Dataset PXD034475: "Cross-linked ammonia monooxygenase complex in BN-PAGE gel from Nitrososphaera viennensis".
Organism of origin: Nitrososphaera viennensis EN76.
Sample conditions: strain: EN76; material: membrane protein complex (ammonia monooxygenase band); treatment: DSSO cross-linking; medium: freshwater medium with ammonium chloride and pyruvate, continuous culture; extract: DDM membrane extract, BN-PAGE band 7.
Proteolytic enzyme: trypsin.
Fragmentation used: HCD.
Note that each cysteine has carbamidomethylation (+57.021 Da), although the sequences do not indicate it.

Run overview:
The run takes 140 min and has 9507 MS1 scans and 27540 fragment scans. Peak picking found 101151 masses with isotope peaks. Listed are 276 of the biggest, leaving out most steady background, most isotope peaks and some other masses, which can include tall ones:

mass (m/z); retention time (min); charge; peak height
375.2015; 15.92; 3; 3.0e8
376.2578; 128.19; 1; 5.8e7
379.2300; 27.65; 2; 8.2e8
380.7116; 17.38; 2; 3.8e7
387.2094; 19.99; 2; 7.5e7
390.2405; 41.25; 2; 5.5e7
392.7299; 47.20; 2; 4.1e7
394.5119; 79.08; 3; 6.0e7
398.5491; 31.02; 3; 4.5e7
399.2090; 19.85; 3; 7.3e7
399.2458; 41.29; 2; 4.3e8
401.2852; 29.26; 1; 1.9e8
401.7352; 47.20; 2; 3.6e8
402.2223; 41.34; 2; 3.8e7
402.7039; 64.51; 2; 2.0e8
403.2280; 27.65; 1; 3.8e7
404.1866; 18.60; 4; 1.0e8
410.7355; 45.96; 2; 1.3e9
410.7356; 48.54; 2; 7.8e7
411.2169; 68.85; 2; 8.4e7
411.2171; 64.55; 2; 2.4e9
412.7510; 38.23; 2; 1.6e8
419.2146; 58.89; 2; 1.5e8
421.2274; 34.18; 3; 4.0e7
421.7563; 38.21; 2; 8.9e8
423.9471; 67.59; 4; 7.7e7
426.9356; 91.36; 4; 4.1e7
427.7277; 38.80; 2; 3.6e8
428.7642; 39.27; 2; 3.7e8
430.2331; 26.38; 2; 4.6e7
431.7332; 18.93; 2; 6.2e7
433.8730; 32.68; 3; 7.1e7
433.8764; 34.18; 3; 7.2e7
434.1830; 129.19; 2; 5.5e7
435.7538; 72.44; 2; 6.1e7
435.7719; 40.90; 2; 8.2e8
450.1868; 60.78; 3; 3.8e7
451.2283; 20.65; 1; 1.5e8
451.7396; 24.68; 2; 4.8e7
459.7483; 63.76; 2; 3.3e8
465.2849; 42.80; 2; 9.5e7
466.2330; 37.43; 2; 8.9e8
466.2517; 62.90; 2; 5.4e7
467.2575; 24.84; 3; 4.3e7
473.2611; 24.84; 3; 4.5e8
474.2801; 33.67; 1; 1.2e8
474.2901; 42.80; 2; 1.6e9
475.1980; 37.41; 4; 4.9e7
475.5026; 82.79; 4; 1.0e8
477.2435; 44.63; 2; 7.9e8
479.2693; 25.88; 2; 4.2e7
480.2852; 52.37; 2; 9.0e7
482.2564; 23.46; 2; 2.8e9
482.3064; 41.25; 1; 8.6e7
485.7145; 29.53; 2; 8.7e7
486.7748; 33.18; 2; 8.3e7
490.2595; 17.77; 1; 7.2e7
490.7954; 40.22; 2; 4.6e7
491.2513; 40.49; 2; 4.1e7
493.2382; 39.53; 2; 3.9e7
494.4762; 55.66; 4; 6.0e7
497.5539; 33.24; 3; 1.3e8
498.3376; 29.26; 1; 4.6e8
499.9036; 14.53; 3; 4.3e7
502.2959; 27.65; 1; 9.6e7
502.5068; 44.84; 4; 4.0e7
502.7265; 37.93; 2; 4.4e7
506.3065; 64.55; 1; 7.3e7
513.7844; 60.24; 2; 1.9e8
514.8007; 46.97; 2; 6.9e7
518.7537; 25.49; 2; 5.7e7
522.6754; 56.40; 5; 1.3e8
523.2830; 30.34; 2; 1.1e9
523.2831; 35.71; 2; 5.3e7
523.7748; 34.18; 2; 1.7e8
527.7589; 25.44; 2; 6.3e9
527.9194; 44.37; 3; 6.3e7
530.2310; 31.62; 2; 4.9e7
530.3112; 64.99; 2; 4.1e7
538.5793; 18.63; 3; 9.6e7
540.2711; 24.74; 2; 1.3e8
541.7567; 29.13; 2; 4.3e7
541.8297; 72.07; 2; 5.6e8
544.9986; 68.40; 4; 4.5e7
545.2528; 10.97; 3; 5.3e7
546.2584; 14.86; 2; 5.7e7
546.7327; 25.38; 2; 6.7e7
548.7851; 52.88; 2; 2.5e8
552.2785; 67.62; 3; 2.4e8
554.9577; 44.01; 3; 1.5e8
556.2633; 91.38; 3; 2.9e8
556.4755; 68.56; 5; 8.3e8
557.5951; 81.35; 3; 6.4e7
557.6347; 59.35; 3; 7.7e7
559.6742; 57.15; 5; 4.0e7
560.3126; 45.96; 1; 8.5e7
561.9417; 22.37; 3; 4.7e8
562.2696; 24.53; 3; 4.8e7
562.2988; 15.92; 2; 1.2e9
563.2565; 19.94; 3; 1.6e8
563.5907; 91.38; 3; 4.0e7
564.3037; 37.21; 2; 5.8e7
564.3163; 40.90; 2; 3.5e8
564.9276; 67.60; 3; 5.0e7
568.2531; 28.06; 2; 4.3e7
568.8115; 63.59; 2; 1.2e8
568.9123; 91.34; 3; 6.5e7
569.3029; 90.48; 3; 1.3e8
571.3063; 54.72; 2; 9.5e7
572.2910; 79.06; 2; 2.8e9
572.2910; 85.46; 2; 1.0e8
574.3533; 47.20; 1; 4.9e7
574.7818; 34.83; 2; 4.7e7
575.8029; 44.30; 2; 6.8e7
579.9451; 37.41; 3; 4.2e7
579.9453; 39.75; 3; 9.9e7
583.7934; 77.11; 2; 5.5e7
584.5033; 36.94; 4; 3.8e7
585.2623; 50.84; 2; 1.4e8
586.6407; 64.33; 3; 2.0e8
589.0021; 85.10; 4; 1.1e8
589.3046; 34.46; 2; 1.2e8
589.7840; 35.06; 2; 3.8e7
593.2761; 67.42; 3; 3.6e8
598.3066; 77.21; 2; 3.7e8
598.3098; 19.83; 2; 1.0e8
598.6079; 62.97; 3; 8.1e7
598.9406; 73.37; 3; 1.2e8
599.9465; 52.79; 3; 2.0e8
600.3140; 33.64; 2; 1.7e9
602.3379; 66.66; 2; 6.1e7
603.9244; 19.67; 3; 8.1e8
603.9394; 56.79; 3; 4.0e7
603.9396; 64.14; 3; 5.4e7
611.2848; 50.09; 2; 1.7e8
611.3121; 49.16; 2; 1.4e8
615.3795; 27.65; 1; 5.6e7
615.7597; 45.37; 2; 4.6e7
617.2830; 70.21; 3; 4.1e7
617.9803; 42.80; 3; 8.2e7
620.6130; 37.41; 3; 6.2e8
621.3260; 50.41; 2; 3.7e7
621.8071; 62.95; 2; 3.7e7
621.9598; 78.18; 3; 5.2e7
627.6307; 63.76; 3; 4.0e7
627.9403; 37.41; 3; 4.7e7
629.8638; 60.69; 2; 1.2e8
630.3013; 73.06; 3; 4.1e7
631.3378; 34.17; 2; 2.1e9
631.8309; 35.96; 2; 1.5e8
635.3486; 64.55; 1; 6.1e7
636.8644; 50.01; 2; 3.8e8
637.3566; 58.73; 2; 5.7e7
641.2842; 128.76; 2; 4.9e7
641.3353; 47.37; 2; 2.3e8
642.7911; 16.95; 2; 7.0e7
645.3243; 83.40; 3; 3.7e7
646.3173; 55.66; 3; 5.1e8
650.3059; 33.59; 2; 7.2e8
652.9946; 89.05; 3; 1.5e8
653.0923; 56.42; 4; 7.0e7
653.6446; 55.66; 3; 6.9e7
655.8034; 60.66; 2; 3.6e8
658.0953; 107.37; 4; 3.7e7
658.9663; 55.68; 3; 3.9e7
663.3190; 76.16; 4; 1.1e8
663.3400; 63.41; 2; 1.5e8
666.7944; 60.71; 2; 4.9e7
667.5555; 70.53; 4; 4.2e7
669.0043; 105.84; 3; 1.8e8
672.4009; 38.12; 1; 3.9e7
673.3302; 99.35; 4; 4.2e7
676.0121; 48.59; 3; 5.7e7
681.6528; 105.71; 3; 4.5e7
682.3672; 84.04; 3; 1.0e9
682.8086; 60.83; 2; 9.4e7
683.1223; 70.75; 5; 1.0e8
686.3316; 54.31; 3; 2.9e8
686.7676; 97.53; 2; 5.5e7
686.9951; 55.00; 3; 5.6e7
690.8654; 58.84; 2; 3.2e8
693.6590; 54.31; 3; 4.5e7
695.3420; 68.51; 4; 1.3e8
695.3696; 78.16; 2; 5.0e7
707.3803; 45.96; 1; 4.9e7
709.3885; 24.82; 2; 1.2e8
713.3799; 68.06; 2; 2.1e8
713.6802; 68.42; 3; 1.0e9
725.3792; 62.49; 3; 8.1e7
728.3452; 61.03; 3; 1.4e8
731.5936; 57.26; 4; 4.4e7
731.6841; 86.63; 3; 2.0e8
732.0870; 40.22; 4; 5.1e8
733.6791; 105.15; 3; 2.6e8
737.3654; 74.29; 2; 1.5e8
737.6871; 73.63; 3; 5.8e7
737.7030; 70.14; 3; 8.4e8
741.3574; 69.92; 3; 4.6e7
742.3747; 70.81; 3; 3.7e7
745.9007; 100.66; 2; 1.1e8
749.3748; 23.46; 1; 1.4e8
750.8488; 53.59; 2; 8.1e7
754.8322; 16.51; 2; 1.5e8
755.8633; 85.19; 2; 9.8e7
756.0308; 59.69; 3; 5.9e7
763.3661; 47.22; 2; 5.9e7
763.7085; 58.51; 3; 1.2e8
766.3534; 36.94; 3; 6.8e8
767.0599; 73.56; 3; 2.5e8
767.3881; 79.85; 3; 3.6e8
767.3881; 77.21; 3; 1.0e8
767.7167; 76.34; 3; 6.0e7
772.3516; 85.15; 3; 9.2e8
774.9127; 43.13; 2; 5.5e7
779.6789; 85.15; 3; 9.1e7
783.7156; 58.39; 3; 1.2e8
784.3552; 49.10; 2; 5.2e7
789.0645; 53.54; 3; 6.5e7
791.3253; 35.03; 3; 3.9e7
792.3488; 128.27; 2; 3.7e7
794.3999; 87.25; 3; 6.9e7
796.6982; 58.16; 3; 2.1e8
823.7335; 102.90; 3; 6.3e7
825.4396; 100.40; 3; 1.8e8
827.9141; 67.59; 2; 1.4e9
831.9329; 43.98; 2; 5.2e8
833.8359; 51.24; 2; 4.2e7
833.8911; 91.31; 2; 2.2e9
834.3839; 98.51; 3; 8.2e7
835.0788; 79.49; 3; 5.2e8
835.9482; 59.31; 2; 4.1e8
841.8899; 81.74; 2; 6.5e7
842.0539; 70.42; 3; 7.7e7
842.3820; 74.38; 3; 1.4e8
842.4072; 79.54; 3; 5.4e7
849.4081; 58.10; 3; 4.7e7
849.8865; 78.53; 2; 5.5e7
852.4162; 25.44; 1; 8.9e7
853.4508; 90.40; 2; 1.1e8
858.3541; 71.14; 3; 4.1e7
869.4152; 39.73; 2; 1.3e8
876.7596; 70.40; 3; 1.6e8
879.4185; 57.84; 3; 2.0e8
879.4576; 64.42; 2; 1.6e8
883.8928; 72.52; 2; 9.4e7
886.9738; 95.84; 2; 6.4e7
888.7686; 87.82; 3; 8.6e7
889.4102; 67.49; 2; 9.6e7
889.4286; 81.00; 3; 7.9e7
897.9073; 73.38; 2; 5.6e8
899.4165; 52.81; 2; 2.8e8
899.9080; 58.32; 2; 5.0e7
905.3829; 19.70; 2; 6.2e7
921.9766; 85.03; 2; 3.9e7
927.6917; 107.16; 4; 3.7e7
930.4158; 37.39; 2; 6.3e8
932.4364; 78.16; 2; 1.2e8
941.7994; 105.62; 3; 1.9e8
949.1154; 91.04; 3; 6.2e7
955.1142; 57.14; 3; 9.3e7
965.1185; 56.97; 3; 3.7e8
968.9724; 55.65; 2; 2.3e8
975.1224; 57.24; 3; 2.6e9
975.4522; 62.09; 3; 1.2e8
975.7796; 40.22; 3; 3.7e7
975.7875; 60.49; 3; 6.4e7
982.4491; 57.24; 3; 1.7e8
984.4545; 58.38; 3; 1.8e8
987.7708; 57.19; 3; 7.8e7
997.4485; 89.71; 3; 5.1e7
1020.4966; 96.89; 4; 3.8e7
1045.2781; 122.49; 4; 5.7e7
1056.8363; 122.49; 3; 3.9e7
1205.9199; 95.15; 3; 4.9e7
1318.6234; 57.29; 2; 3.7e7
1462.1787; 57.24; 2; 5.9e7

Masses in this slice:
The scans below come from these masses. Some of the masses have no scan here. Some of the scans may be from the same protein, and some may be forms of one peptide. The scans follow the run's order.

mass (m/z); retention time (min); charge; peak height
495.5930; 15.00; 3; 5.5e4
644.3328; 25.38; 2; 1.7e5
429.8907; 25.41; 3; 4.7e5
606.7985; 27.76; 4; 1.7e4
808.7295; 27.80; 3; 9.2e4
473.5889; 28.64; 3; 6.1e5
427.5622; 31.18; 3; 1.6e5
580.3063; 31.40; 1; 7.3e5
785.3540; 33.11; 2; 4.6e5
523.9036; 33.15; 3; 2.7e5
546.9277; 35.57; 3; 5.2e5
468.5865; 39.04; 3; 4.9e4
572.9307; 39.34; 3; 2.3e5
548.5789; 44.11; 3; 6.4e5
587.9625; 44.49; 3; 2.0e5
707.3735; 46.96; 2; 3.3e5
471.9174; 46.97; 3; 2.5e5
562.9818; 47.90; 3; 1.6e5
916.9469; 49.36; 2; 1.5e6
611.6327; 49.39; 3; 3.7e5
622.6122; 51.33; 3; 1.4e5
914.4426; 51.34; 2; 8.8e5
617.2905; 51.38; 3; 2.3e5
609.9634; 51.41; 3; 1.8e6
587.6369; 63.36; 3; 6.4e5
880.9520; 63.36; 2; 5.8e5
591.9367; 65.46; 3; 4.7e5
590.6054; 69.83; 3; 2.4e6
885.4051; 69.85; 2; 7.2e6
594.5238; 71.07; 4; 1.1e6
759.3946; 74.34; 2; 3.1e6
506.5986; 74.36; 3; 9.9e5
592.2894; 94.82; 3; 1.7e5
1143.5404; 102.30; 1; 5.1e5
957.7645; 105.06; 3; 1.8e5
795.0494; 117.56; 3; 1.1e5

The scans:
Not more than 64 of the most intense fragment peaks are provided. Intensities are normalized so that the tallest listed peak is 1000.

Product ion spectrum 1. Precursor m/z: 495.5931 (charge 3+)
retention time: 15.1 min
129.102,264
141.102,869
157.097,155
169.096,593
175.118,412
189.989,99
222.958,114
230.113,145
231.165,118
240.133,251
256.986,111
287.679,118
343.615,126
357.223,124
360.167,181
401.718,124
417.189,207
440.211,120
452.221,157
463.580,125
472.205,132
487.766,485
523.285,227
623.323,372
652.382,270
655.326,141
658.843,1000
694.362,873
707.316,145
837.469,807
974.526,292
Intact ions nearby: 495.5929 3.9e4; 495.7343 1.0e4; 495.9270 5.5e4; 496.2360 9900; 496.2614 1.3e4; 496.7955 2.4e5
Possible identities: {"PAAAEAHGQHQLVR": "99%"}
Peak labels: a2 (141.102), b2 (169.096), y1 (175.118), b3 (240.133), b5 (440.211), y8 2+ (487.766), y9 2+ (523.285), y11 2+ (623.323), y5 (652.382), y12 2+ (658.843), y13 2+ (694.362), y7 (837.469), y8 (974.526)

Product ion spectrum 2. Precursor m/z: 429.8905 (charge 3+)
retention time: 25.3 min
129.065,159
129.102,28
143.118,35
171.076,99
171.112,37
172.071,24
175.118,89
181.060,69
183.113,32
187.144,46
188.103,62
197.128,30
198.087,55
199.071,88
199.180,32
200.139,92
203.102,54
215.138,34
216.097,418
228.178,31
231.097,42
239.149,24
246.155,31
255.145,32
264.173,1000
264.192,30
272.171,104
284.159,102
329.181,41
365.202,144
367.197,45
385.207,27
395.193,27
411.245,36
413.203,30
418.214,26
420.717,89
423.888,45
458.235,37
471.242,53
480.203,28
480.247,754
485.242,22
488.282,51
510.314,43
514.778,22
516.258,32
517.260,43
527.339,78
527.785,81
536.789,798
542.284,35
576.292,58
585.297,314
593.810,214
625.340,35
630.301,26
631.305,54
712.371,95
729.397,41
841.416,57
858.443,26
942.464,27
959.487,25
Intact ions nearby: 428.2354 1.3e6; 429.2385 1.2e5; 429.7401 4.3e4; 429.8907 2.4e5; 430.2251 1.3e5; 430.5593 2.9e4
Possible identities: {"TNLTESDVRPR": "99%"}
Peak labels: y1 (175.118), internal-LT-CO (187.144), a2 (188.103), internal-LT-H2O (197.128), b2-H2O (198.087), b2-NH3 (199.071), internal-TE-CO (203.102), internal-LT (215.138), b2 (216.097), internal-TE (231.097), y2-NH3 (255.145), y4 2+ (264.173), y2 (272.171), b3 (329.181), y6 2+ (365.202), y3-NH3 (411.245), b4-NH3 (413.203), y7-H2O 2+ (420.717), precursor-H2O 3+ (423.888), internal-SDVR (458.235), y8-H2O 2+ (471.242), y8 2+ (480.247), y4-NH3 (510.314), y4 (527.339), y9-H2O 2+ (527.785), y9 2+ (536.789), y10-NH3 2+ (585.297), y10 2+ (593.810), y5-NH3 (625.340), y6-NH3 (712.371), y6 (729.397), y7-NH3 (841.416), y7 (858.443), y8-NH3 (942.464), y8 (959.487)

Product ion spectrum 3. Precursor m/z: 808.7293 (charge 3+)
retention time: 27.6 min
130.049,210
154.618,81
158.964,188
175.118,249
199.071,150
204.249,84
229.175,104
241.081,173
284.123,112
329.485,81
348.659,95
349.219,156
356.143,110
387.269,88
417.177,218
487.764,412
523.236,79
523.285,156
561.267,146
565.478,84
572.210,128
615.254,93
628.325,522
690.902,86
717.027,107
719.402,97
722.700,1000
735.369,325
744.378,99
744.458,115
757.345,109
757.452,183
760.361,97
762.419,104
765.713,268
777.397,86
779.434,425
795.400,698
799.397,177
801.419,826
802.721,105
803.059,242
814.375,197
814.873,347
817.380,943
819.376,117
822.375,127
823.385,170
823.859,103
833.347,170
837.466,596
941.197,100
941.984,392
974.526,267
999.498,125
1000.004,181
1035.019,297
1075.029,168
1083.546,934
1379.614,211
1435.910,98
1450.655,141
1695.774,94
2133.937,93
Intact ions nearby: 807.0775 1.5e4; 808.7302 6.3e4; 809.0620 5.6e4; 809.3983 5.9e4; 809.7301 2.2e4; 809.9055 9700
Against scan 1, the neutral mass is about 939.41 Da heavier. The peaks in common include scan 1's y1, y7, y8, y8 2+ and y9 2+. Moved by the same mass: scan 1's b5 to 1379.614 (b14 here).
Possible identities: {"(ac)-SEPADGGQRPAAAEAHGQHQLVR": "90%"}
Peak labels: b1 (130.049), y1 (175.118), b2-H2O (241.081), internal-PAD (284.123), b3 (356.143), y3 (387.269), y8 2+ (487.764), y9 2+ (523.285), y21 3+ (722.700), y22 3+ (765.713), precursor-H2O 3+ (802.721), precursor-NH3 3+ (803.059), y7 (837.466), y18 2+ (941.984), y8 (974.526), y19 2+ (999.498), y19 2+ 13C (1000.004), y20 2+ (1035.019), y21-NH3 2+ (1075.029), y21 2+ (1083.546), b14 (1379.614), b15 (1450.655), b21-NH3 (2133.937)

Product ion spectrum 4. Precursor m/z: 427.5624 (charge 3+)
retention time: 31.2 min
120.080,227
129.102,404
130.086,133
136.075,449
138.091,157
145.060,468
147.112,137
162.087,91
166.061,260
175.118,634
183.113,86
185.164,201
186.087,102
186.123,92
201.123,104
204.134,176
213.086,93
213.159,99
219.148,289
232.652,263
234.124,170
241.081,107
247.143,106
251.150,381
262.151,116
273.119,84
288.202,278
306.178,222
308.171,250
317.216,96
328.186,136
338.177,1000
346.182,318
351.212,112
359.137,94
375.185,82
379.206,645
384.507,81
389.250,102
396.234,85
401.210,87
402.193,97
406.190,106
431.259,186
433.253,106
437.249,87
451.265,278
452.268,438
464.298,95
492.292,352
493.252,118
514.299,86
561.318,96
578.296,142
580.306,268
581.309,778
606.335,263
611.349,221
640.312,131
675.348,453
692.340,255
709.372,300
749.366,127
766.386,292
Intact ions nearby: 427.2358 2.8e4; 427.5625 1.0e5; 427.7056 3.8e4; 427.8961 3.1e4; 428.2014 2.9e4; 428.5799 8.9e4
Possible identities: {"IHGAINPM(ox)NLGK": "99%"}
Peak labels: y1-H2O (129.102), y1-NH3 (130.086), y1 (147.112), y2-H2O (186.123), y2 (204.134), b2 (251.150), y6-CH4SO 2+ (306.178), b3 (308.171), y3 (317.216), y6 2+ (338.177), a4 (351.212), internal-NPM(ox) (359.137), b4 (379.206), y4 (431.259), a5 (464.298), b5 (492.292), y5-CH4SO (514.299), y5 (578.296), b6 (606.335), y6-CH4SO (611.349), y6 (675.348)

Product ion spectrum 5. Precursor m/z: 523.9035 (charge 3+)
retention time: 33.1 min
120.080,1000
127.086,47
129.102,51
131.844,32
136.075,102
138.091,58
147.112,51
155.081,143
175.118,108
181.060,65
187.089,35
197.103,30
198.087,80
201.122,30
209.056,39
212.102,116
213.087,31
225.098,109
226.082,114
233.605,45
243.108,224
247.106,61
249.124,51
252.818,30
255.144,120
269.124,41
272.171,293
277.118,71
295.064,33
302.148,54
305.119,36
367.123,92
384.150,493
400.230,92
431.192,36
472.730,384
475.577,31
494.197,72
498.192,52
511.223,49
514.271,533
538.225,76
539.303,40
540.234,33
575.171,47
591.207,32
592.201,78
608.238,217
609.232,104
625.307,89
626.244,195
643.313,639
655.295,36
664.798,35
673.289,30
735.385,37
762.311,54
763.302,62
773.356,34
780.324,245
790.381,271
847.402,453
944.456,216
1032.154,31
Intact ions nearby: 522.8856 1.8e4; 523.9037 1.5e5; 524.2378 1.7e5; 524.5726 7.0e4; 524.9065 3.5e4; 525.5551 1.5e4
Possible identities: {"QNPNGDPGFENQPR": "99%"}
Peak labels: imm F (120.080), internal-PG-CO (127.086), internal-PG (155.081), y1 (175.118), internal-NP (212.102), internal-DP (213.087), b2-H2O (225.098), b2-NH3 (226.082), b2 (243.108), y4-NH3 2+ (249.124), y2-NH3 (255.144), internal-PNG (269.124), y2 (272.171), internal-FE (277.118), internal-PGF (302.148), internal-PNGD (384.150), y3 (400.230), internal-PGFE (431.192), y8 2+ (472.730), b5-NH3 (494.197), b5 (511.223), y4 (514.271), internal-PNGDPG (538.225), b6-H2O (608.238), y5-H2O (625.307), y5 (643.313), y12-H2O 2+ (655.295), internal-PGFENQ (673.289), b8-H2O (762.311), b8-NH3 (763.302), y6-NH3 (773.356), b8 (780.324), y6 (790.381), y7 (847.402), y8 (944.456)

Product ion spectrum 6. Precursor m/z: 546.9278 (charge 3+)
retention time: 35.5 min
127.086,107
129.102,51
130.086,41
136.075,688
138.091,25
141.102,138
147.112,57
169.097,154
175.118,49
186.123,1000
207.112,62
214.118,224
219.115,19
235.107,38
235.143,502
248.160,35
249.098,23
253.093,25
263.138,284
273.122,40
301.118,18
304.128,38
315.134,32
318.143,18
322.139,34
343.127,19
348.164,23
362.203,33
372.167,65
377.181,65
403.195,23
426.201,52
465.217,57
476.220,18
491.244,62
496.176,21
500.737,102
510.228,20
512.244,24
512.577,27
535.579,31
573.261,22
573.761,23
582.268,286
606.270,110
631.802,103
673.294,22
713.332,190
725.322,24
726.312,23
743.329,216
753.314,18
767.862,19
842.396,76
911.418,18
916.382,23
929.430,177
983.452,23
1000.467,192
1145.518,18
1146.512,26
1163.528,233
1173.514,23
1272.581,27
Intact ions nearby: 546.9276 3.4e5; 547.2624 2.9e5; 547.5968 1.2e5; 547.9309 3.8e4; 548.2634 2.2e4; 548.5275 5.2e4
Possible identities: {"NVYVYASVHDENTK": "99%"}
Peak labels: y1-H2O (129.102), y1-NH3 (130.086), imm Y (136.075), y1 (147.112), a2 (186.123), internal-YA-CO (207.112), b2 (214.118), internal-YA (235.107), internal-VY-CO (235.143), y2 (248.160), internal-HD (253.093), internal-VY (263.138), internal-YAS-H2O (304.128), internal-YAS (322.139), y3 (362.203), y6 2+ (372.167), b3 (377.181), internal-YVY (426.201), y8 2+ (465.217), y4 (491.244), internal-HDEN (496.176), y9 2+ (500.737), y10-H2O 2+ (573.261), y10-H2O 2+ 13C (573.761), y10 2+ (582.268), y5 (606.270), y11 2+ (631.802), y12 2+ (713.332), y6-H2O (725.322), y6 (743.329), y7 (842.396), y8-H2O (911.418), y8 (929.430), y9 (1000.467), y10-H2O (1145.518), y10 (1163.528)

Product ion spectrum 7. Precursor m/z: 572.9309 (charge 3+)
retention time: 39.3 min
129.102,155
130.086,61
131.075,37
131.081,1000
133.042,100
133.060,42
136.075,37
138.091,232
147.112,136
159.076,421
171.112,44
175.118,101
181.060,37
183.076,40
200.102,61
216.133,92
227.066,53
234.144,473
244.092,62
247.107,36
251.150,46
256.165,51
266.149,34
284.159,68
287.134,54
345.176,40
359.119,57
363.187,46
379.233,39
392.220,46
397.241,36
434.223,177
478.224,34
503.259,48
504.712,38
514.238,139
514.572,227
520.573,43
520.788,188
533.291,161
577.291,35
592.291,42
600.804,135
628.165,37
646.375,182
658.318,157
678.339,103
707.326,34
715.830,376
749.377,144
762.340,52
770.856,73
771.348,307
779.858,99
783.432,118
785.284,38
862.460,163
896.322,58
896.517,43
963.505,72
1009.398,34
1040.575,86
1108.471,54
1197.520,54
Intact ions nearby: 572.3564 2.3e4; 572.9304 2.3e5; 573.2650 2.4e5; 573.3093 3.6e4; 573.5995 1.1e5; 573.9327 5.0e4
Possible identities: {"SAQDDCGSLHLVAESK": "99%"}
Peak labels: y1-H2O (129.102), y1-NH3 (130.086), a2 (131.081), imm C(cam) (133.042), y1 (147.112), b2 (159.076), internal-VA (171.112), internal-AQ (200.102), y2-H2O (216.133), y2 (234.144), internal-QD (244.092), internal-LH (251.150), b3 (287.134), y3-H2O (345.176), internal-QDD (359.119), y3 (363.187), y7 2+ (392.220), y4 (434.223), y10 2+ (520.788), y5 (533.291), y11-NH3 2+ (592.291), y11 2+ (600.804), y6 (646.375), y12 2+ (658.318), y13 2+ (715.830), y14-H2O 2+ (770.856), y14-NH3 2+ (771.348), y14 2+ (779.858), y7 (783.432), y8 (896.517), y10 (1040.575)

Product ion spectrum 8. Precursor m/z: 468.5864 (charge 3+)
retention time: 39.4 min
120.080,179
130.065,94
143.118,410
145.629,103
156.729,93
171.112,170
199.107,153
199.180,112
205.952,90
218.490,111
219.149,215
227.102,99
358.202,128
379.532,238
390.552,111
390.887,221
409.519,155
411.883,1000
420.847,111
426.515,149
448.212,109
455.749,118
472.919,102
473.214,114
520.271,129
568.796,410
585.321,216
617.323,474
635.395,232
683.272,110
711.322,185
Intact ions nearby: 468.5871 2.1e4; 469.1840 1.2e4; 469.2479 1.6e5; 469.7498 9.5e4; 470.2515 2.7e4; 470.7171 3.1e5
Possible identities: {"GIPPEM(ox)QPHLLR": "90%"}
Peak labels: a2 (143.118), b2 (171.112), y9 3+ (379.532), y10 3+ (411.883), y7 2+ (455.749), y8 2+ (520.271), y9 2+ (568.796), y10-CH4SO 2+ (585.321), y10 2+ (617.323), y5 (635.395)

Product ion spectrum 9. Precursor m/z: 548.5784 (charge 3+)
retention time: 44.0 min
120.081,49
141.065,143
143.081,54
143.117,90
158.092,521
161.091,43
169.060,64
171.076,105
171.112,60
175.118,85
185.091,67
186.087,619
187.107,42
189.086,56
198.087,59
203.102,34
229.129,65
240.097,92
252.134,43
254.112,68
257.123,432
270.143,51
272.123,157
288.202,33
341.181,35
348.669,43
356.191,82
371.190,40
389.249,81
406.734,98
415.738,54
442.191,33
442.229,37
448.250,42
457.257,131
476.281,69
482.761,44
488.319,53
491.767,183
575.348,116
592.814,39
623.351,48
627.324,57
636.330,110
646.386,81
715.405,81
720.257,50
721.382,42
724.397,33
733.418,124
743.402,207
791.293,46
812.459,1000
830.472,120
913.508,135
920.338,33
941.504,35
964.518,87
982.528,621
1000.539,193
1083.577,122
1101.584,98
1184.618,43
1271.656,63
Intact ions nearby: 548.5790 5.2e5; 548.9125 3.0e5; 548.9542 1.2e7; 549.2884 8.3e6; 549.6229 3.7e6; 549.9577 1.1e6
Possible identities: no reliable match

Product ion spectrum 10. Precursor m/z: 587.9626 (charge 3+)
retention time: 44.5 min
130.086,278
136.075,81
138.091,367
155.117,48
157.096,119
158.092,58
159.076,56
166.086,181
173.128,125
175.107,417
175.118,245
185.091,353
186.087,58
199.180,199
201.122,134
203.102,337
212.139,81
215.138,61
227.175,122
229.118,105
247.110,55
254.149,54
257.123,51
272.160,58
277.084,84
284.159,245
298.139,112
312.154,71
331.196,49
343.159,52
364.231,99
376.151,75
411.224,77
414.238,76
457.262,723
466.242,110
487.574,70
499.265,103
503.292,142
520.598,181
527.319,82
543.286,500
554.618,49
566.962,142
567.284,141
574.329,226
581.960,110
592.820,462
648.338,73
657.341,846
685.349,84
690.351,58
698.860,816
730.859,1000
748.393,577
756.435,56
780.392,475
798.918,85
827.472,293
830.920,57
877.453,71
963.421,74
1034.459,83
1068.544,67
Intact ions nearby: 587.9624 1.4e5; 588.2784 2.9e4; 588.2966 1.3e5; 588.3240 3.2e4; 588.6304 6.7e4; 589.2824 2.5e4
Possible identities: {"TTVM(ox)EVGDGERLPSVR": "99%"}
Peak labels: internal-VG (157.096), y1-NH3 (158.092), internal-TV-CO (173.128), a2 (175.107), y1 (175.118), b2-H2O (185.091), internal-TV (201.122), b2 (203.102), internal-EV (229.118), internal-VM(ox) (247.110), internal-M(ox)E (277.084), b3-H2O (284.159), y6 2+ (364.231), internal-VM(ox)E (376.151), y8 2+ (457.262), y13 3+ (487.574), y14 3+ (520.598), y10 2+ (543.286), precursor-H2O 3+ (581.960), y11 2+ (592.820), y12-H2O 2+ (648.338), y12 2+ (657.341), y13-CH4SO 2+ (698.860), y13 2+ (730.859), y14-CH4SO 2+ (748.393), y14 2+ (780.392), y15-CH4SO 2+ (798.918), y15 2+ (830.920), y10-NH3 (1068.544)

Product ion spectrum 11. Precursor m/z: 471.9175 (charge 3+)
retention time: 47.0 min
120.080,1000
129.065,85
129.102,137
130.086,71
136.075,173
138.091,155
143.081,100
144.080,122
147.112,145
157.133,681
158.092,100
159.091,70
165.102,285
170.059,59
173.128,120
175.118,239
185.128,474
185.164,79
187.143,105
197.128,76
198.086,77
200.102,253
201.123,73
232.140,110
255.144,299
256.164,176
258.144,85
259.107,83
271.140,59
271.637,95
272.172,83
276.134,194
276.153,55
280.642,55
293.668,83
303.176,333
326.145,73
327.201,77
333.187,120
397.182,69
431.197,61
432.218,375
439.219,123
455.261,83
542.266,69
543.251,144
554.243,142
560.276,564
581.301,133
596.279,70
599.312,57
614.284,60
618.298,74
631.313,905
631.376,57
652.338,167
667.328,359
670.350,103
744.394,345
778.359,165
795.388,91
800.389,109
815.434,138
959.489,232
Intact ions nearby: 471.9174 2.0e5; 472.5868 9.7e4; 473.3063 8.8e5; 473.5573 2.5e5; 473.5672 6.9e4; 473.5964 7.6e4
Possible identities: {"ALAAGAGSALAQEAGR": "99%"}
Peak labels: internal-AG (129.065), internal-AA (143.081), a2 (157.133), y1-NH3 (158.092), y1 (175.118), b2 (185.128), internal-AQ (200.102), y2 (232.140), b3 (256.164), internal-AAGA (271.140), y5-H2O 2+ (271.637), y5 2+ (280.642), y3 (303.176), b4 (327.201), y4 (432.218), b6 (455.261), y5-H2O (542.266), y5-NH3 (543.251), y5 (560.276), b8-H2O (581.301), b8 (599.312), y6-NH3 (614.284), y6 (631.313), b9-H2O (652.338), b9 (670.350), y7 (744.394), y8 (815.434), y10 (959.489)

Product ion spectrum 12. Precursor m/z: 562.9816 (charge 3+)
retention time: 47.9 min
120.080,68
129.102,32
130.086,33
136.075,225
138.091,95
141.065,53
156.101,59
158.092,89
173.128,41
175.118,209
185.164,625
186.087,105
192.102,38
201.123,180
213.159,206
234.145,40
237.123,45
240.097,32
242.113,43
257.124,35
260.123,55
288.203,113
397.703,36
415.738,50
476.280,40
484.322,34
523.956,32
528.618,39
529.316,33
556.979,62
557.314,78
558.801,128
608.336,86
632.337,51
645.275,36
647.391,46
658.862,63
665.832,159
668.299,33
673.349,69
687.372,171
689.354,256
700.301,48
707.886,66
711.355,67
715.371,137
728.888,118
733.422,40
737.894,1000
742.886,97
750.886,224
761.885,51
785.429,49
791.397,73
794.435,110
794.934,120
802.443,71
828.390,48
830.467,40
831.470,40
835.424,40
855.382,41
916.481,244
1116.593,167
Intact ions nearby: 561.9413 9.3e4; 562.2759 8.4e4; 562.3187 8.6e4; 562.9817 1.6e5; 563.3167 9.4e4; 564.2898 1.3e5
Possible identities: {"VLTGTVK(lac)NIGNTELR": "30%", "something unlisted": "70%"}
Peak labels: y1-NH3 (158.092), internal-TV-CO (173.128), y1 (175.118), a2 (185.164), internal-TV (201.123), b2 (213.159), internal-TGT-H2O (242.113), internal-TGT (260.123), y2 (288.203), precursor-H2O 3+ (556.979), precursor-H2O 3+ 13C (557.314), y9 2+ (558.801), y10 2+ (608.336), y5 (632.337), y11 2+ (658.862), y12 2+ (687.372), y6 (689.354), y13-H2O 2+ (728.888), y13 2+ (737.894), y14 2+ (794.435), y14 2+ 13C (794.934), y7 (802.443), y8 (916.481), y9 (1116.593)

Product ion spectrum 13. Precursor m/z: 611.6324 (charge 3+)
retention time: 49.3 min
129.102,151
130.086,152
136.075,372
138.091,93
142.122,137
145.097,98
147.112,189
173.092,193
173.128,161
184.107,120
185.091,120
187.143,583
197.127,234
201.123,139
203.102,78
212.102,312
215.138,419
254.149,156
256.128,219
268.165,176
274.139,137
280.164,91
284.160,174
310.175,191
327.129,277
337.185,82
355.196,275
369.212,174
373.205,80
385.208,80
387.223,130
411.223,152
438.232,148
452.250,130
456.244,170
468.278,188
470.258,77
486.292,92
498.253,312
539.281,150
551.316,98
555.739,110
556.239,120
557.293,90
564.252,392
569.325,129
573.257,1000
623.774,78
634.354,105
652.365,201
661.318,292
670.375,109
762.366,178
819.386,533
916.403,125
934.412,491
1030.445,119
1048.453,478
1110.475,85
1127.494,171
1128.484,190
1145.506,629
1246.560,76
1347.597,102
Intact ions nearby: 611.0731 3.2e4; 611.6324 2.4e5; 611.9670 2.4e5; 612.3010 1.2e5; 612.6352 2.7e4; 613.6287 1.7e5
Possible identities: {"ITATVTTPNDGTYSTYK": "99%"}
Peak labels: y1-H2O (129.102), y1-NH3 (130.086), imm Y (136.075), internal-TA-CO (145.097), y1 (147.112), internal-TA (173.092), internal-TV-CO (173.128), internal-PN-CO (184.107), internal-TT-H2O (185.091), a2 (187.143), b2-H2O (197.127), internal-TV (201.123), internal-TT (203.102), internal-PN (212.102), b2 (215.138), internal-TAT-H2O (256.128), b3-H2O (268.165), internal-TAT (274.139), y2 (310.175), internal-PND (327.129), b4-H2O (369.212), internal-TATV (373.205), b4 (387.223), y3 (411.223), b5-H2O (468.278), b5 (486.292), y4 (498.253), y10-H2O 2+ (564.252), b6-H2O (569.325), y10 2+ (573.257), y11 2+ (623.774), y5 (661.318), b7-H2O (670.375), y6 (762.366), y7 (819.386), y8-H2O (916.403), y8 (934.412), y9-H2O (1030.445), y9 (1048.453), y10-H2O (1127.494), y10-NH3 (1128.484), y10 (1145.506), y11 (1246.560), y12 (1347.597)

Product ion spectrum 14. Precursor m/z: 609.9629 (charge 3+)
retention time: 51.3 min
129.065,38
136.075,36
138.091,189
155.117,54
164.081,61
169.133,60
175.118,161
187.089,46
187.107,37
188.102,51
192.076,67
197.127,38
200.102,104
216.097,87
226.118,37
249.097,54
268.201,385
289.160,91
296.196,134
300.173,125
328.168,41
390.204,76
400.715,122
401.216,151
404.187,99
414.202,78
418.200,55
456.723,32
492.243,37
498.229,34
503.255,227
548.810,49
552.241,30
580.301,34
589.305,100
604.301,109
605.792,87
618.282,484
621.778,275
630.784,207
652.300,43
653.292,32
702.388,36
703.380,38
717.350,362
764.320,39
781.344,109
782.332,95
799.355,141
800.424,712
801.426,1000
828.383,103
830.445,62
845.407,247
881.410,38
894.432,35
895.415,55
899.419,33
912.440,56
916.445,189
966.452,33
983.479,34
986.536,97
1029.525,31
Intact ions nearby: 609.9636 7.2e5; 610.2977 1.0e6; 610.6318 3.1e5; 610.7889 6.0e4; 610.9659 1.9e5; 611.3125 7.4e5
Possible identities: {"NTGPQATEIAQVDVNDR": "99%"}
Peak labels: y1 (175.118), a2 (188.102), b2 (216.097), y3 (404.187), y7-H2O 2+ (414.202), b5 (498.229), y4 (503.255), b6-NH3 (552.241), y5 (618.282), b7-H2O (652.300), b7-NH3 (653.292), y6 (717.350), b8-H2O (781.344), b8-NH3 (782.332), b8 (799.355), y7-NH3 (828.383), y7 (845.407), b9-H2O (894.432), b9-NH3 (895.415), y8-NH3 (899.419), b9 (912.440), y8 (916.445), b10-NH3 (966.452), b10 (983.479), y9 (1029.525)

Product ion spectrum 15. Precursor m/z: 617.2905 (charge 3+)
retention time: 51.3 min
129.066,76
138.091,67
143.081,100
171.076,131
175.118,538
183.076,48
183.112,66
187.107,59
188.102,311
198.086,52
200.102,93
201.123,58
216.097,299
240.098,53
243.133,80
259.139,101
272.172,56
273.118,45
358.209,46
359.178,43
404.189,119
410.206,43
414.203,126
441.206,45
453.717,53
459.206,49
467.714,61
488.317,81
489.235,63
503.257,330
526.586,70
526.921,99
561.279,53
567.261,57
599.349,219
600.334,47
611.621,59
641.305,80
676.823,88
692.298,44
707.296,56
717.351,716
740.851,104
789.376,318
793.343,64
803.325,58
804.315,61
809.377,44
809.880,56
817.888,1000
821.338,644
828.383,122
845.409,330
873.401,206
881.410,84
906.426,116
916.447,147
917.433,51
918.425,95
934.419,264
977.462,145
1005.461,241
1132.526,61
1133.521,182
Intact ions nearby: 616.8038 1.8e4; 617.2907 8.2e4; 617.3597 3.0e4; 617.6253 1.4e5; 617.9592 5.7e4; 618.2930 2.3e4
Compared with scan 14, this peptide measures about 21.98 Da heavier. Shared peaks include scan 14's b2, y1, y3, y4, y6, y7 and y8. Moved by the same mass: scan 14's b8 to 821.338, b9 to 934.419, b10 to 1005.461.
Possible identities: {"NTGPQATEIAQVDVNDR, carrying a sodium ion in place of a proton (+21.982 Da) at an undetermined site": "90%"}
Peak labels: y1 (175.118), a2 (188.102), b2-H2O (198.086), internal-QA (200.102), b2 (216.097), b3 (273.118), y6 2+ (359.178), y3 (404.189), y7-H2O 2+ (414.203), y4 (503.257), y14 3+ (526.586), y14 3+ 13C (526.921), precursor-NH3 3+ (611.621), y11 2+ (641.305), y12 2+ (676.823), y6 (717.351), y13 2+ (740.851), y14 2+ (789.376), a8 (793.343), b8-H2O (803.325), b8-NH3 (804.315), y15-NH3 2+ (809.377), y15-NH3 2+ 13C (809.880), y15 2+ (817.888), b8 (821.338), y7-NH3 (828.383), y7 (845.409), a9 (906.426), y8 (916.447), b9 (934.419), a10 (977.462), b10 (1005.461), b11 (1133.521)

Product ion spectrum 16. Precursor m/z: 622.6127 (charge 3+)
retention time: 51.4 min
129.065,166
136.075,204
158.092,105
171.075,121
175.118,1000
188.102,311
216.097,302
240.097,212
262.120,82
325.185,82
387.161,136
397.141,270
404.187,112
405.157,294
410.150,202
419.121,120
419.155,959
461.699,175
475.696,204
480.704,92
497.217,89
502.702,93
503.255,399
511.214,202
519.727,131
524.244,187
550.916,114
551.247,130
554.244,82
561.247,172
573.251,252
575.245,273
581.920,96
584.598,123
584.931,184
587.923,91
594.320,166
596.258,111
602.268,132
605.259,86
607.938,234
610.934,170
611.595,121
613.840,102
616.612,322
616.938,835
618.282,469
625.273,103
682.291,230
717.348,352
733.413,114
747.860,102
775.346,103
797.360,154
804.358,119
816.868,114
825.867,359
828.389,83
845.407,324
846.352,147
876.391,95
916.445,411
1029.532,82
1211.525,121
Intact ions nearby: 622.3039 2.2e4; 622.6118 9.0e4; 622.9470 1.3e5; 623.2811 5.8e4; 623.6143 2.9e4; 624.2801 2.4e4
Relative to scan 14, the neutral mass is about 37.95 Da heavier. The peaks in common include that scan's y1, y3, y4, y5, y6, y7, y8 and y9.
Possible identities: {"NTGPQATEIAQVDVNDR with a calcium ion in place of two protons (+37.947 Da) (unlocalised)": "90%"}
Peak labels: y1-NH3 (158.092), y1 (175.118), a2 (188.102), b2 (216.097), y3-NH3 (387.161), y3 (404.187), y4 (503.255), y15 3+ (550.916), y15 3+ 13C (551.247), y16 3+ (584.598), y16 3+ 13C (584.931), precursor-H2O 3+ (616.612), precursor-NH3 3+ (616.938), y5 (618.282), y6 (717.348), y14 2+ (797.360), y15-H2O 2+ (816.868), y15 2+ (825.867), y7-NH3 (828.389), y7 (845.407), y16 2+ (876.391), y8 (916.445), y9 (1029.532)

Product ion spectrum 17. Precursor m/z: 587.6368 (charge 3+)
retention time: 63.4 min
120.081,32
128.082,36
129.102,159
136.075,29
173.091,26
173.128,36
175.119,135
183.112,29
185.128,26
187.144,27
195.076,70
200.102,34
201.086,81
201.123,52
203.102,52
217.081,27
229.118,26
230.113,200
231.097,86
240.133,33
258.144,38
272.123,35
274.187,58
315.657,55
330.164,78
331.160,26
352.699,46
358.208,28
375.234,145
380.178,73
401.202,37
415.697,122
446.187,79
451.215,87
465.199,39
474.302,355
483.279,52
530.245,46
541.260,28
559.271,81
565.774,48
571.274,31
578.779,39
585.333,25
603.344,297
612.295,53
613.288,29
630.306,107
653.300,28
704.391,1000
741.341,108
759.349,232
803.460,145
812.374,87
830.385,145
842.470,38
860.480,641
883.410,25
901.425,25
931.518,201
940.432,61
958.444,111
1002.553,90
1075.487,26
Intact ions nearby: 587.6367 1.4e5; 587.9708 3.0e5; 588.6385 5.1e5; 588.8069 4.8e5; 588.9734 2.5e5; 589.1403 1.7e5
Possible identities: {"TQTDIAEAAGVTEVTVR": "99%"}
Peak labels: internal-AE-CO (173.091), internal-VT-CO (173.128), y1 (175.119), internal-VT-H2O (183.112), internal-IA (185.128), internal-AAG (200.102), internal-AE (201.086), internal-VT (201.123), internal-TE-CO (203.102), internal-TD (217.081), internal-DI (229.118), b2 (230.113), internal-TE (231.097), internal-GVT-H2O (240.133), internal-GVT (258.144), internal-AEA (272.123), y2 (274.187), internal-TDI (330.164), b3 (331.160), y6 2+ (352.699), y3-NH3 (358.208), y3 (375.234), internal-TDIA (401.202), b4 (446.187), y4 (474.302), b5-H2O (541.260), b5 (559.271), y5-H2O (585.333), y5 (603.344), b6-H2O (612.295), b6 (630.306), y6 (704.391), b7-H2O (741.341), b7 (759.349), y7 (803.460), b8-H2O (812.374), b8 (830.385), y8-H2O (842.470), y8 (860.480), b9-H2O (883.410), b9 (901.425), y9 (931.518), b10-H2O (940.432), b10 (958.444), y10 (1002.553)

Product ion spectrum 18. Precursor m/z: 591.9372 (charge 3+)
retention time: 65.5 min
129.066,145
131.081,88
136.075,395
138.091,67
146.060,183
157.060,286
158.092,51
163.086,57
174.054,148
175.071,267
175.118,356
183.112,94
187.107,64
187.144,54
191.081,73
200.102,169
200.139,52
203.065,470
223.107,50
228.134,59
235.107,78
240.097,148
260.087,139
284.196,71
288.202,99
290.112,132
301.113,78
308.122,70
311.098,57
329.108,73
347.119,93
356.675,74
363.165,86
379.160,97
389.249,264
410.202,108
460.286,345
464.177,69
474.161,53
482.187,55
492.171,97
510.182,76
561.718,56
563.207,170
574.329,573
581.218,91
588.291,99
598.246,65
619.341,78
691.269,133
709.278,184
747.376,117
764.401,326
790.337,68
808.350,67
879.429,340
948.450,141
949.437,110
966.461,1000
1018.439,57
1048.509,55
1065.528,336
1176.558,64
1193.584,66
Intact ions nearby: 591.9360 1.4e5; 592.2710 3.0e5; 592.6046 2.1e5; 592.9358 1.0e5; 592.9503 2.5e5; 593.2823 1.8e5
Possible identities: {"SDGSYAQVSDW(kyn)NATLR": "90%"}
Peak labels: imm Y (136.075), y1-NH3 (158.092), a2 (175.071), y1 (175.118), internal-VS (187.107), internal-AQ (200.102), internal-QV-CO (200.139), b2 (203.065), internal-QV (228.134), internal-YA (235.107), b3 (260.087), y2 (288.202), internal-GSY-H2O (290.112), internal-GSY (308.122), b4-H2O (329.108), b4 (347.119), internal-YAQ (363.165), internal-GSYA (379.160), y3 (389.249), y4 (460.286), a5 (482.187), b5-H2O (492.171), b5 (510.182), b6-H2O (563.207), y5 (574.329), b6 (581.218), y10-H2O 2+ (588.291), b7-H2O (691.269), b7 (709.278), y6-NH3 (747.376), y6 (764.401), b8-H2O (790.337), b8 (808.350), y7 (879.429), y8-H2O (948.450), y8-NH3 (949.437), y8 (966.461), y9-NH3 (1048.509), y9 (1065.528), y10-NH3 (1176.558), y10 (1193.584)

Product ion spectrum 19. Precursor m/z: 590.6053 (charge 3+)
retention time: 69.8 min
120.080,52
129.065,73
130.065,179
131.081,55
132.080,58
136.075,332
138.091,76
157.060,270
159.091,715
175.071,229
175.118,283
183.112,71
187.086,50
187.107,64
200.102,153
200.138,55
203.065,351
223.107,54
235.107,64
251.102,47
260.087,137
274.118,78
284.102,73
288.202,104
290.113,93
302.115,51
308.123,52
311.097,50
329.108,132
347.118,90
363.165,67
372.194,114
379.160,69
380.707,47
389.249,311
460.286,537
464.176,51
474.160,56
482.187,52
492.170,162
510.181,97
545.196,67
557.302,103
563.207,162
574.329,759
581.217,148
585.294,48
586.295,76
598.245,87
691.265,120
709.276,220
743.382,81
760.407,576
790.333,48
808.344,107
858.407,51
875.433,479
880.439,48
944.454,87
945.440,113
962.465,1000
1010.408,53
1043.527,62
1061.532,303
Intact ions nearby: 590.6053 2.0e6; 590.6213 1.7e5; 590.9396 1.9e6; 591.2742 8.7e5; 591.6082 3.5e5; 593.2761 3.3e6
Against scan 18, the neutral mass is about 4.00 Da lighter. Shared peaks include that scan's b6, b7, b8, y1, y2, y3, y4 and y5. Shifted by that mass: scan 18's y6 to 760.407, y7 to 875.433, y8 to 962.465, y9 to 1061.532.
Possible identities: {"SDGSYAQVSDWNATLR": "99%"}
Peak labels: imm Y (136.075), imm W (159.091), a2 (175.071), y1 (175.118), internal-VS (187.107), internal-AQ (200.102), b2 (203.065), internal-SY-CO (223.107), internal-YA (235.107), internal-SY (251.102), b3 (260.087), internal-DW-CO (274.118), y2 (288.202), internal-GSY-H2O (290.113), internal-DW (302.115), internal-GSY (308.123), b4-H2O (329.108), b4 (347.118), internal-YAQ (363.165), y6-NH3 2+ (372.194), internal-GSYA (379.160), y6 2+ (380.707), y3 (389.249), y4 (460.286), a5 (482.187), b5-H2O (492.170), b5 (510.181), y5-NH3 (557.302), b6-H2O (563.207), y5 (574.329), b6 (581.217), y10-H2O 2+ (586.295), b7-H2O (691.265), b7 (709.276), y6-NH3 (743.382), y6 (760.407), b8-H2O (790.333), b8 (808.344), y7-NH3 (858.407), y7 (875.433), y8-H2O (944.454), y8-NH3 (945.440), y8 (962.465), b10 (1010.408), y9-H2O (1043.527), y9 (1061.532)

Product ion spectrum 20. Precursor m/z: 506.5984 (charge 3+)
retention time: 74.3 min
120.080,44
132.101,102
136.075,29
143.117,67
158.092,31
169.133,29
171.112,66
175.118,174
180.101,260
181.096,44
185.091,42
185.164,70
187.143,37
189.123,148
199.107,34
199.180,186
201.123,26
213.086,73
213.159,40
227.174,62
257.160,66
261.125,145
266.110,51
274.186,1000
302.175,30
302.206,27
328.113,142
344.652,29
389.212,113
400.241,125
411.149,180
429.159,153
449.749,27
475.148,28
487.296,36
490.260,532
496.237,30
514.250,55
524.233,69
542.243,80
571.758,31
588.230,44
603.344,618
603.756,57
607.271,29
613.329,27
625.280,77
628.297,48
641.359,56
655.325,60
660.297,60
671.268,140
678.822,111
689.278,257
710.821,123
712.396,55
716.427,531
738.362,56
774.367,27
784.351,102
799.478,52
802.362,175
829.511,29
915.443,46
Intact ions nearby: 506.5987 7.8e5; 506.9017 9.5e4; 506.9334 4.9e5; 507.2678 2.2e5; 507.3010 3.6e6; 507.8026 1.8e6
Possible identities: {"LM(ox)PDDTILITDVR": "99%"}
Peak labels: y1-NH3 (158.092), y1 (175.118), internal-PD-CO (185.091), internal-IL-CO (199.180), internal-PD (213.086), internal-IL (227.174), y2-NH3 (257.160), b2 (261.125), y2 (274.186), y5 2+ (302.175), internal-PDD (328.113), y3 (389.212), internal-PDDT (429.159), internal-M(ox)PDD (475.148), y4 (490.260), b5-CH4SO (524.233), internal-PDDTI (542.243), b5 (588.230), y5 (603.344), b6-CH4SO (625.280), internal-PDDTIL (655.325), b6-H2O (671.268), b6 (689.278), y6 (716.427), b7-CH4SO (738.362), a7 (774.367), b7-H2O (784.351), b7 (802.362), y7 (829.511), b8 (915.443)

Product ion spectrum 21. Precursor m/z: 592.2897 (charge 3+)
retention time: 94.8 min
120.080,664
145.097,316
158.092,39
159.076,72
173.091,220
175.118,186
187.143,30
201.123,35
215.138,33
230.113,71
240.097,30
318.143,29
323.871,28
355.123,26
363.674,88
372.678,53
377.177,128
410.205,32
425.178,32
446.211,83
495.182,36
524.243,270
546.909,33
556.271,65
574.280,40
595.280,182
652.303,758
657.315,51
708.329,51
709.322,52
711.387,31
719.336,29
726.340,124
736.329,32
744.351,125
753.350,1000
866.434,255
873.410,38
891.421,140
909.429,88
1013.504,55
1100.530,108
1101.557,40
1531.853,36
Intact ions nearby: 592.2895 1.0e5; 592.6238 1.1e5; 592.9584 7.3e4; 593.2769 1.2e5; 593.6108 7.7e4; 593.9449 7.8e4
Possible identities: {"TAGGSSLTSFITGAFSDR": "99%"}
Peak labels: imm F (120.080), a2 (145.097), y1-NH3 (158.092), internal-TG (159.076), b2 (173.091), y1 (175.118), internal-LT-CO (187.143), internal-SL (201.123), internal-LT (215.138), b3 (230.113), y6-NH3 2+ (318.143), y3 (377.177), y4 (524.243), b7-H2O (556.271), b7 (574.280), y5 (595.280), y6 (652.303), b8-H2O (657.315), y7-NH3 (736.329), b9-H2O (744.351), y7 (753.350), y8 (866.434), b10-H2O (891.421), b10 (909.429), y9 (1013.504), y10 (1100.530)

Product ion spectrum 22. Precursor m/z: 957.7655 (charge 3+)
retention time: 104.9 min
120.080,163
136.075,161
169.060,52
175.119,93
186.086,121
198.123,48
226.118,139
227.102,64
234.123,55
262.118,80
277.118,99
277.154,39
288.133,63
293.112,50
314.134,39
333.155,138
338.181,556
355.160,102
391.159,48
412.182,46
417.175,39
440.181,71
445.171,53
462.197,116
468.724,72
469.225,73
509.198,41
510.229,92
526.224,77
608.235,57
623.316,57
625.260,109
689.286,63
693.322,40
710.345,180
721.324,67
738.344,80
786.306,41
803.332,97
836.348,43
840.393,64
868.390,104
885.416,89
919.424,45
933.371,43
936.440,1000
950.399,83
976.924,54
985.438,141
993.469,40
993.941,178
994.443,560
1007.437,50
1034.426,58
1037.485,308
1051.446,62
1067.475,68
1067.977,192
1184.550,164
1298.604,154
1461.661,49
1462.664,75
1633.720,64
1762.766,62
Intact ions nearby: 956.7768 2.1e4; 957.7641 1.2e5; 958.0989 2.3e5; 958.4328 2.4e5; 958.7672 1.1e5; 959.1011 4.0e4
Possible identities: {"ANFEYLFPQEGNYNFTPESLGDYR": "99%"}
Peak labels: imm F (120.080), imm Y (136.075), b2-NH3 (169.060), y1 (175.119), b2 (186.086), internal-PQ-CO (198.123), internal-PQ (226.118), internal-PE (227.102), internal-NF-CO (234.123), internal-NF (262.118), internal-FE (277.118), internal-YL (277.154), internal-EY (293.112), internal-PES (314.134), b3 (333.155), y2 (338.181), internal-PQE (355.160), internal-NFE (391.159), internal-PQEG (412.182), internal-FEY (440.181), b4-NH3 (445.171), b4 (462.197), y8 2+ (468.724), y8 2+ 13C (469.225), y4 (510.229), internal-YNFT (526.224), b5-NH3 (608.235), y5 (623.316), b5 (625.260), internal-PQEGNY (689.286), y6-NH3 (693.322), y6 (710.345), b6-NH3 (721.324), b6 (738.344), b7-NH3 (868.390), b7 (885.416), y8 (936.440), y17-NH3 2+ (985.438), y17 2+ (993.941), y9 (1037.485), y18 2+ (1067.475), y10 (1184.550), y11 (1298.604), y12 (1461.661), y12 13C (1462.664)

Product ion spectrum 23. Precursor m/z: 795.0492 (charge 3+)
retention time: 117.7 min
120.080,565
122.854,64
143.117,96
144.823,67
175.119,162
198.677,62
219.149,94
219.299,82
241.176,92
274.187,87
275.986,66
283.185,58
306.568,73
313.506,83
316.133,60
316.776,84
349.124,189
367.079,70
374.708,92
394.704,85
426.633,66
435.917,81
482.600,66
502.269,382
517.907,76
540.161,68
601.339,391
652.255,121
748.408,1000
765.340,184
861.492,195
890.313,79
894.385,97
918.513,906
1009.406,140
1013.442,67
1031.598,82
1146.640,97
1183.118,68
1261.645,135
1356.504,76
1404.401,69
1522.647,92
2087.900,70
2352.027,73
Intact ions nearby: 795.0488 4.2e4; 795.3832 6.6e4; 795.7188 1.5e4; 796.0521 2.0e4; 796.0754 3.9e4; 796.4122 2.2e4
Possible identities: {"DSFSSQIEDIDDIGIFVNNVR": "99%"}
Peak labels: imm F (120.080), y1 (175.119), y2 (274.187), y6 2+ (374.708), y4 (502.269), y5 (601.339), b6 (652.255), y6 (748.408), b7 (765.340), y7 (861.492), b8 (894.385), y8 (918.513), b9 (1009.406), y9 (1031.598), y11 (1261.645), b14 (1522.647)

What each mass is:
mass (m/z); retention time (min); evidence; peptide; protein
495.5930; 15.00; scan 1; PAAAEAHGQHQLVR; Putative amino acid transporter (A0A060HP80)
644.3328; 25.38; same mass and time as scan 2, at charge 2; TNLTESDVRPR; rtcB
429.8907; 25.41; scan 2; TNLTESDVRPR; rtcB
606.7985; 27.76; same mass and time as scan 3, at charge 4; (ac)-SEPADGGQRPAAAEAHGQHQLVR; Putative amino acid transporter (A0A060HP80)
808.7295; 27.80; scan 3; (ac)-SEPADGGQRPAAAEAHGQHQLVR; Putative amino acid transporter (A0A060HP80)
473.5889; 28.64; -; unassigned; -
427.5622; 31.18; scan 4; IHGAINPM(ox)NLGK; cas7-1
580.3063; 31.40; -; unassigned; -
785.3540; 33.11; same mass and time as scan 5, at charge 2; QNPNGDPGFENQPR; cas7-1
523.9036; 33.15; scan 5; QNPNGDPGFENQPR; cas7-1
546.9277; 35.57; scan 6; NVYVYASVHDENTK; CARDB domain-containing protein (A0A060HFT4)
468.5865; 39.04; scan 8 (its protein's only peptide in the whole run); GIPPEM(ox)QPHLLR; histidine kinase (A0A060HSH1) (rests on one peptide)
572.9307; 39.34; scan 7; SAQDDCGSLHLVAESK; Uncharacterized protein (A0A060HM90)
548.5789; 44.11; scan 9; unassigned; -
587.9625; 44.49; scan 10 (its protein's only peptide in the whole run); TTVM(ox)EVGDGERLPSVR; Putative small-conductance mechanosensitive ion channel (A0A060HSQ9) (rests on one peptide)
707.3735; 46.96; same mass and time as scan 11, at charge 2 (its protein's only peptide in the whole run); ALAAGAGSALAQEAGR; Putative Mn2+-dependent serine/threonine protein kinase (A0A060HP79) (rests on one peptide)
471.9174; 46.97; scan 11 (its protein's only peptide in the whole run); ALAAGAGSALAQEAGR; Putative Mn2+-dependent serine/threonine protein kinase (A0A060HP79) (rests on one peptide)
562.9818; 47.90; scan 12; VLTGTVK(lac)NIGNTELR (only a guess); CARDB domain-containing protein (A0A060HFT4), if the peptide is right
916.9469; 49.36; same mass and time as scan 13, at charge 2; ITATVTTPNDGTYSTYK; Uncharacterized protein (A0A060HM90)
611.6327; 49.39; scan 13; ITATVTTPNDGTYSTYK; Uncharacterized protein (A0A060HM90)
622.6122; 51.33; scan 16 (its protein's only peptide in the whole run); NTGPQATEIAQVDVNDR with a calcium ion in place of two protons (+37.947 Da) (unlocalised); Putative Zinc/iron permease (A0A060HM32) (rests on one peptide)
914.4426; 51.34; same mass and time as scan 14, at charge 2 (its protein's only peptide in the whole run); NTGPQATEIAQVDVNDR; Putative Zinc/iron permease (A0A060HM32) (rests on one peptide)
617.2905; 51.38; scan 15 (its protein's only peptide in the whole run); NTGPQATEIAQVDVNDR with a sodium ion in place of a proton (+21.982 Da) (unlocalised); Putative Zinc/iron permease (A0A060HM32) (rests on one peptide)
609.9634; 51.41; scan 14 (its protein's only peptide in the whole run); NTGPQATEIAQVDVNDR; Putative Zinc/iron permease (A0A060HM32) (rests on one peptide)
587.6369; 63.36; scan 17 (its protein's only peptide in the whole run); TQTDIAEAAGVTEVTVR; tfb3 (rests on one peptide)
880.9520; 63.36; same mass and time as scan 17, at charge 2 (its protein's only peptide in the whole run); TQTDIAEAAGVTEVTVR; tfb3 (rests on one peptide)
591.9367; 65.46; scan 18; SDGSYAQVSDW(kyn)NATLR; Uncharacterized protein (A0A060HM90)
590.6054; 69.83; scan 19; SDGSYAQVSDWNATLR; Uncharacterized protein (A0A060HM90)
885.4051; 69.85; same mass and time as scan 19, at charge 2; SDGSYAQVSDWNATLR; Uncharacterized protein (A0A060HM90)
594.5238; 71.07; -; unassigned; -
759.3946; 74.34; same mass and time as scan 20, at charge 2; LM(ox)PDDTILITDVR; cas7-1
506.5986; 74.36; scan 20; LM(ox)PDDTILITDVR; cas7-1
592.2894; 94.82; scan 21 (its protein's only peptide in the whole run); TAGGSSLTSFITGAFSDR; Uncharacterized protein (A0A060HKN7) (rests on one peptide)
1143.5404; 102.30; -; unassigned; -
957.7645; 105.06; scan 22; ANFEYLFPQEGNYNFTPESLGDYR; Uncharacterized protein (A0A060HM90)
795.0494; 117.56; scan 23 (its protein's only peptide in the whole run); DSFSSQIEDIDDIGIFVNNVR; Stage II sporulation protein M (A0A060HT57) (rests on one peptide)

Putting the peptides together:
- Scans 1 and 3: 2 peptides of Putative amino acid transporter (NVIE_026360, A0A060HP80). These scans cover residues 2-24 of its 783 residues.
- Scans 4, 5 and 20: 3 peptides of Putative CPISPR-associated protein Cas7 (cas7-1, A0A060HS64). These scans cover residues 17-43 and 177-188 of its 313 residues.
- Scans 7, 13, 18, 19 and 22: 4 peptides of Uncharacterized protein (NVIE_023340, A0A060HM90). These scans cover residues 75-90, 92-107 and 118-158 of its 164 residues.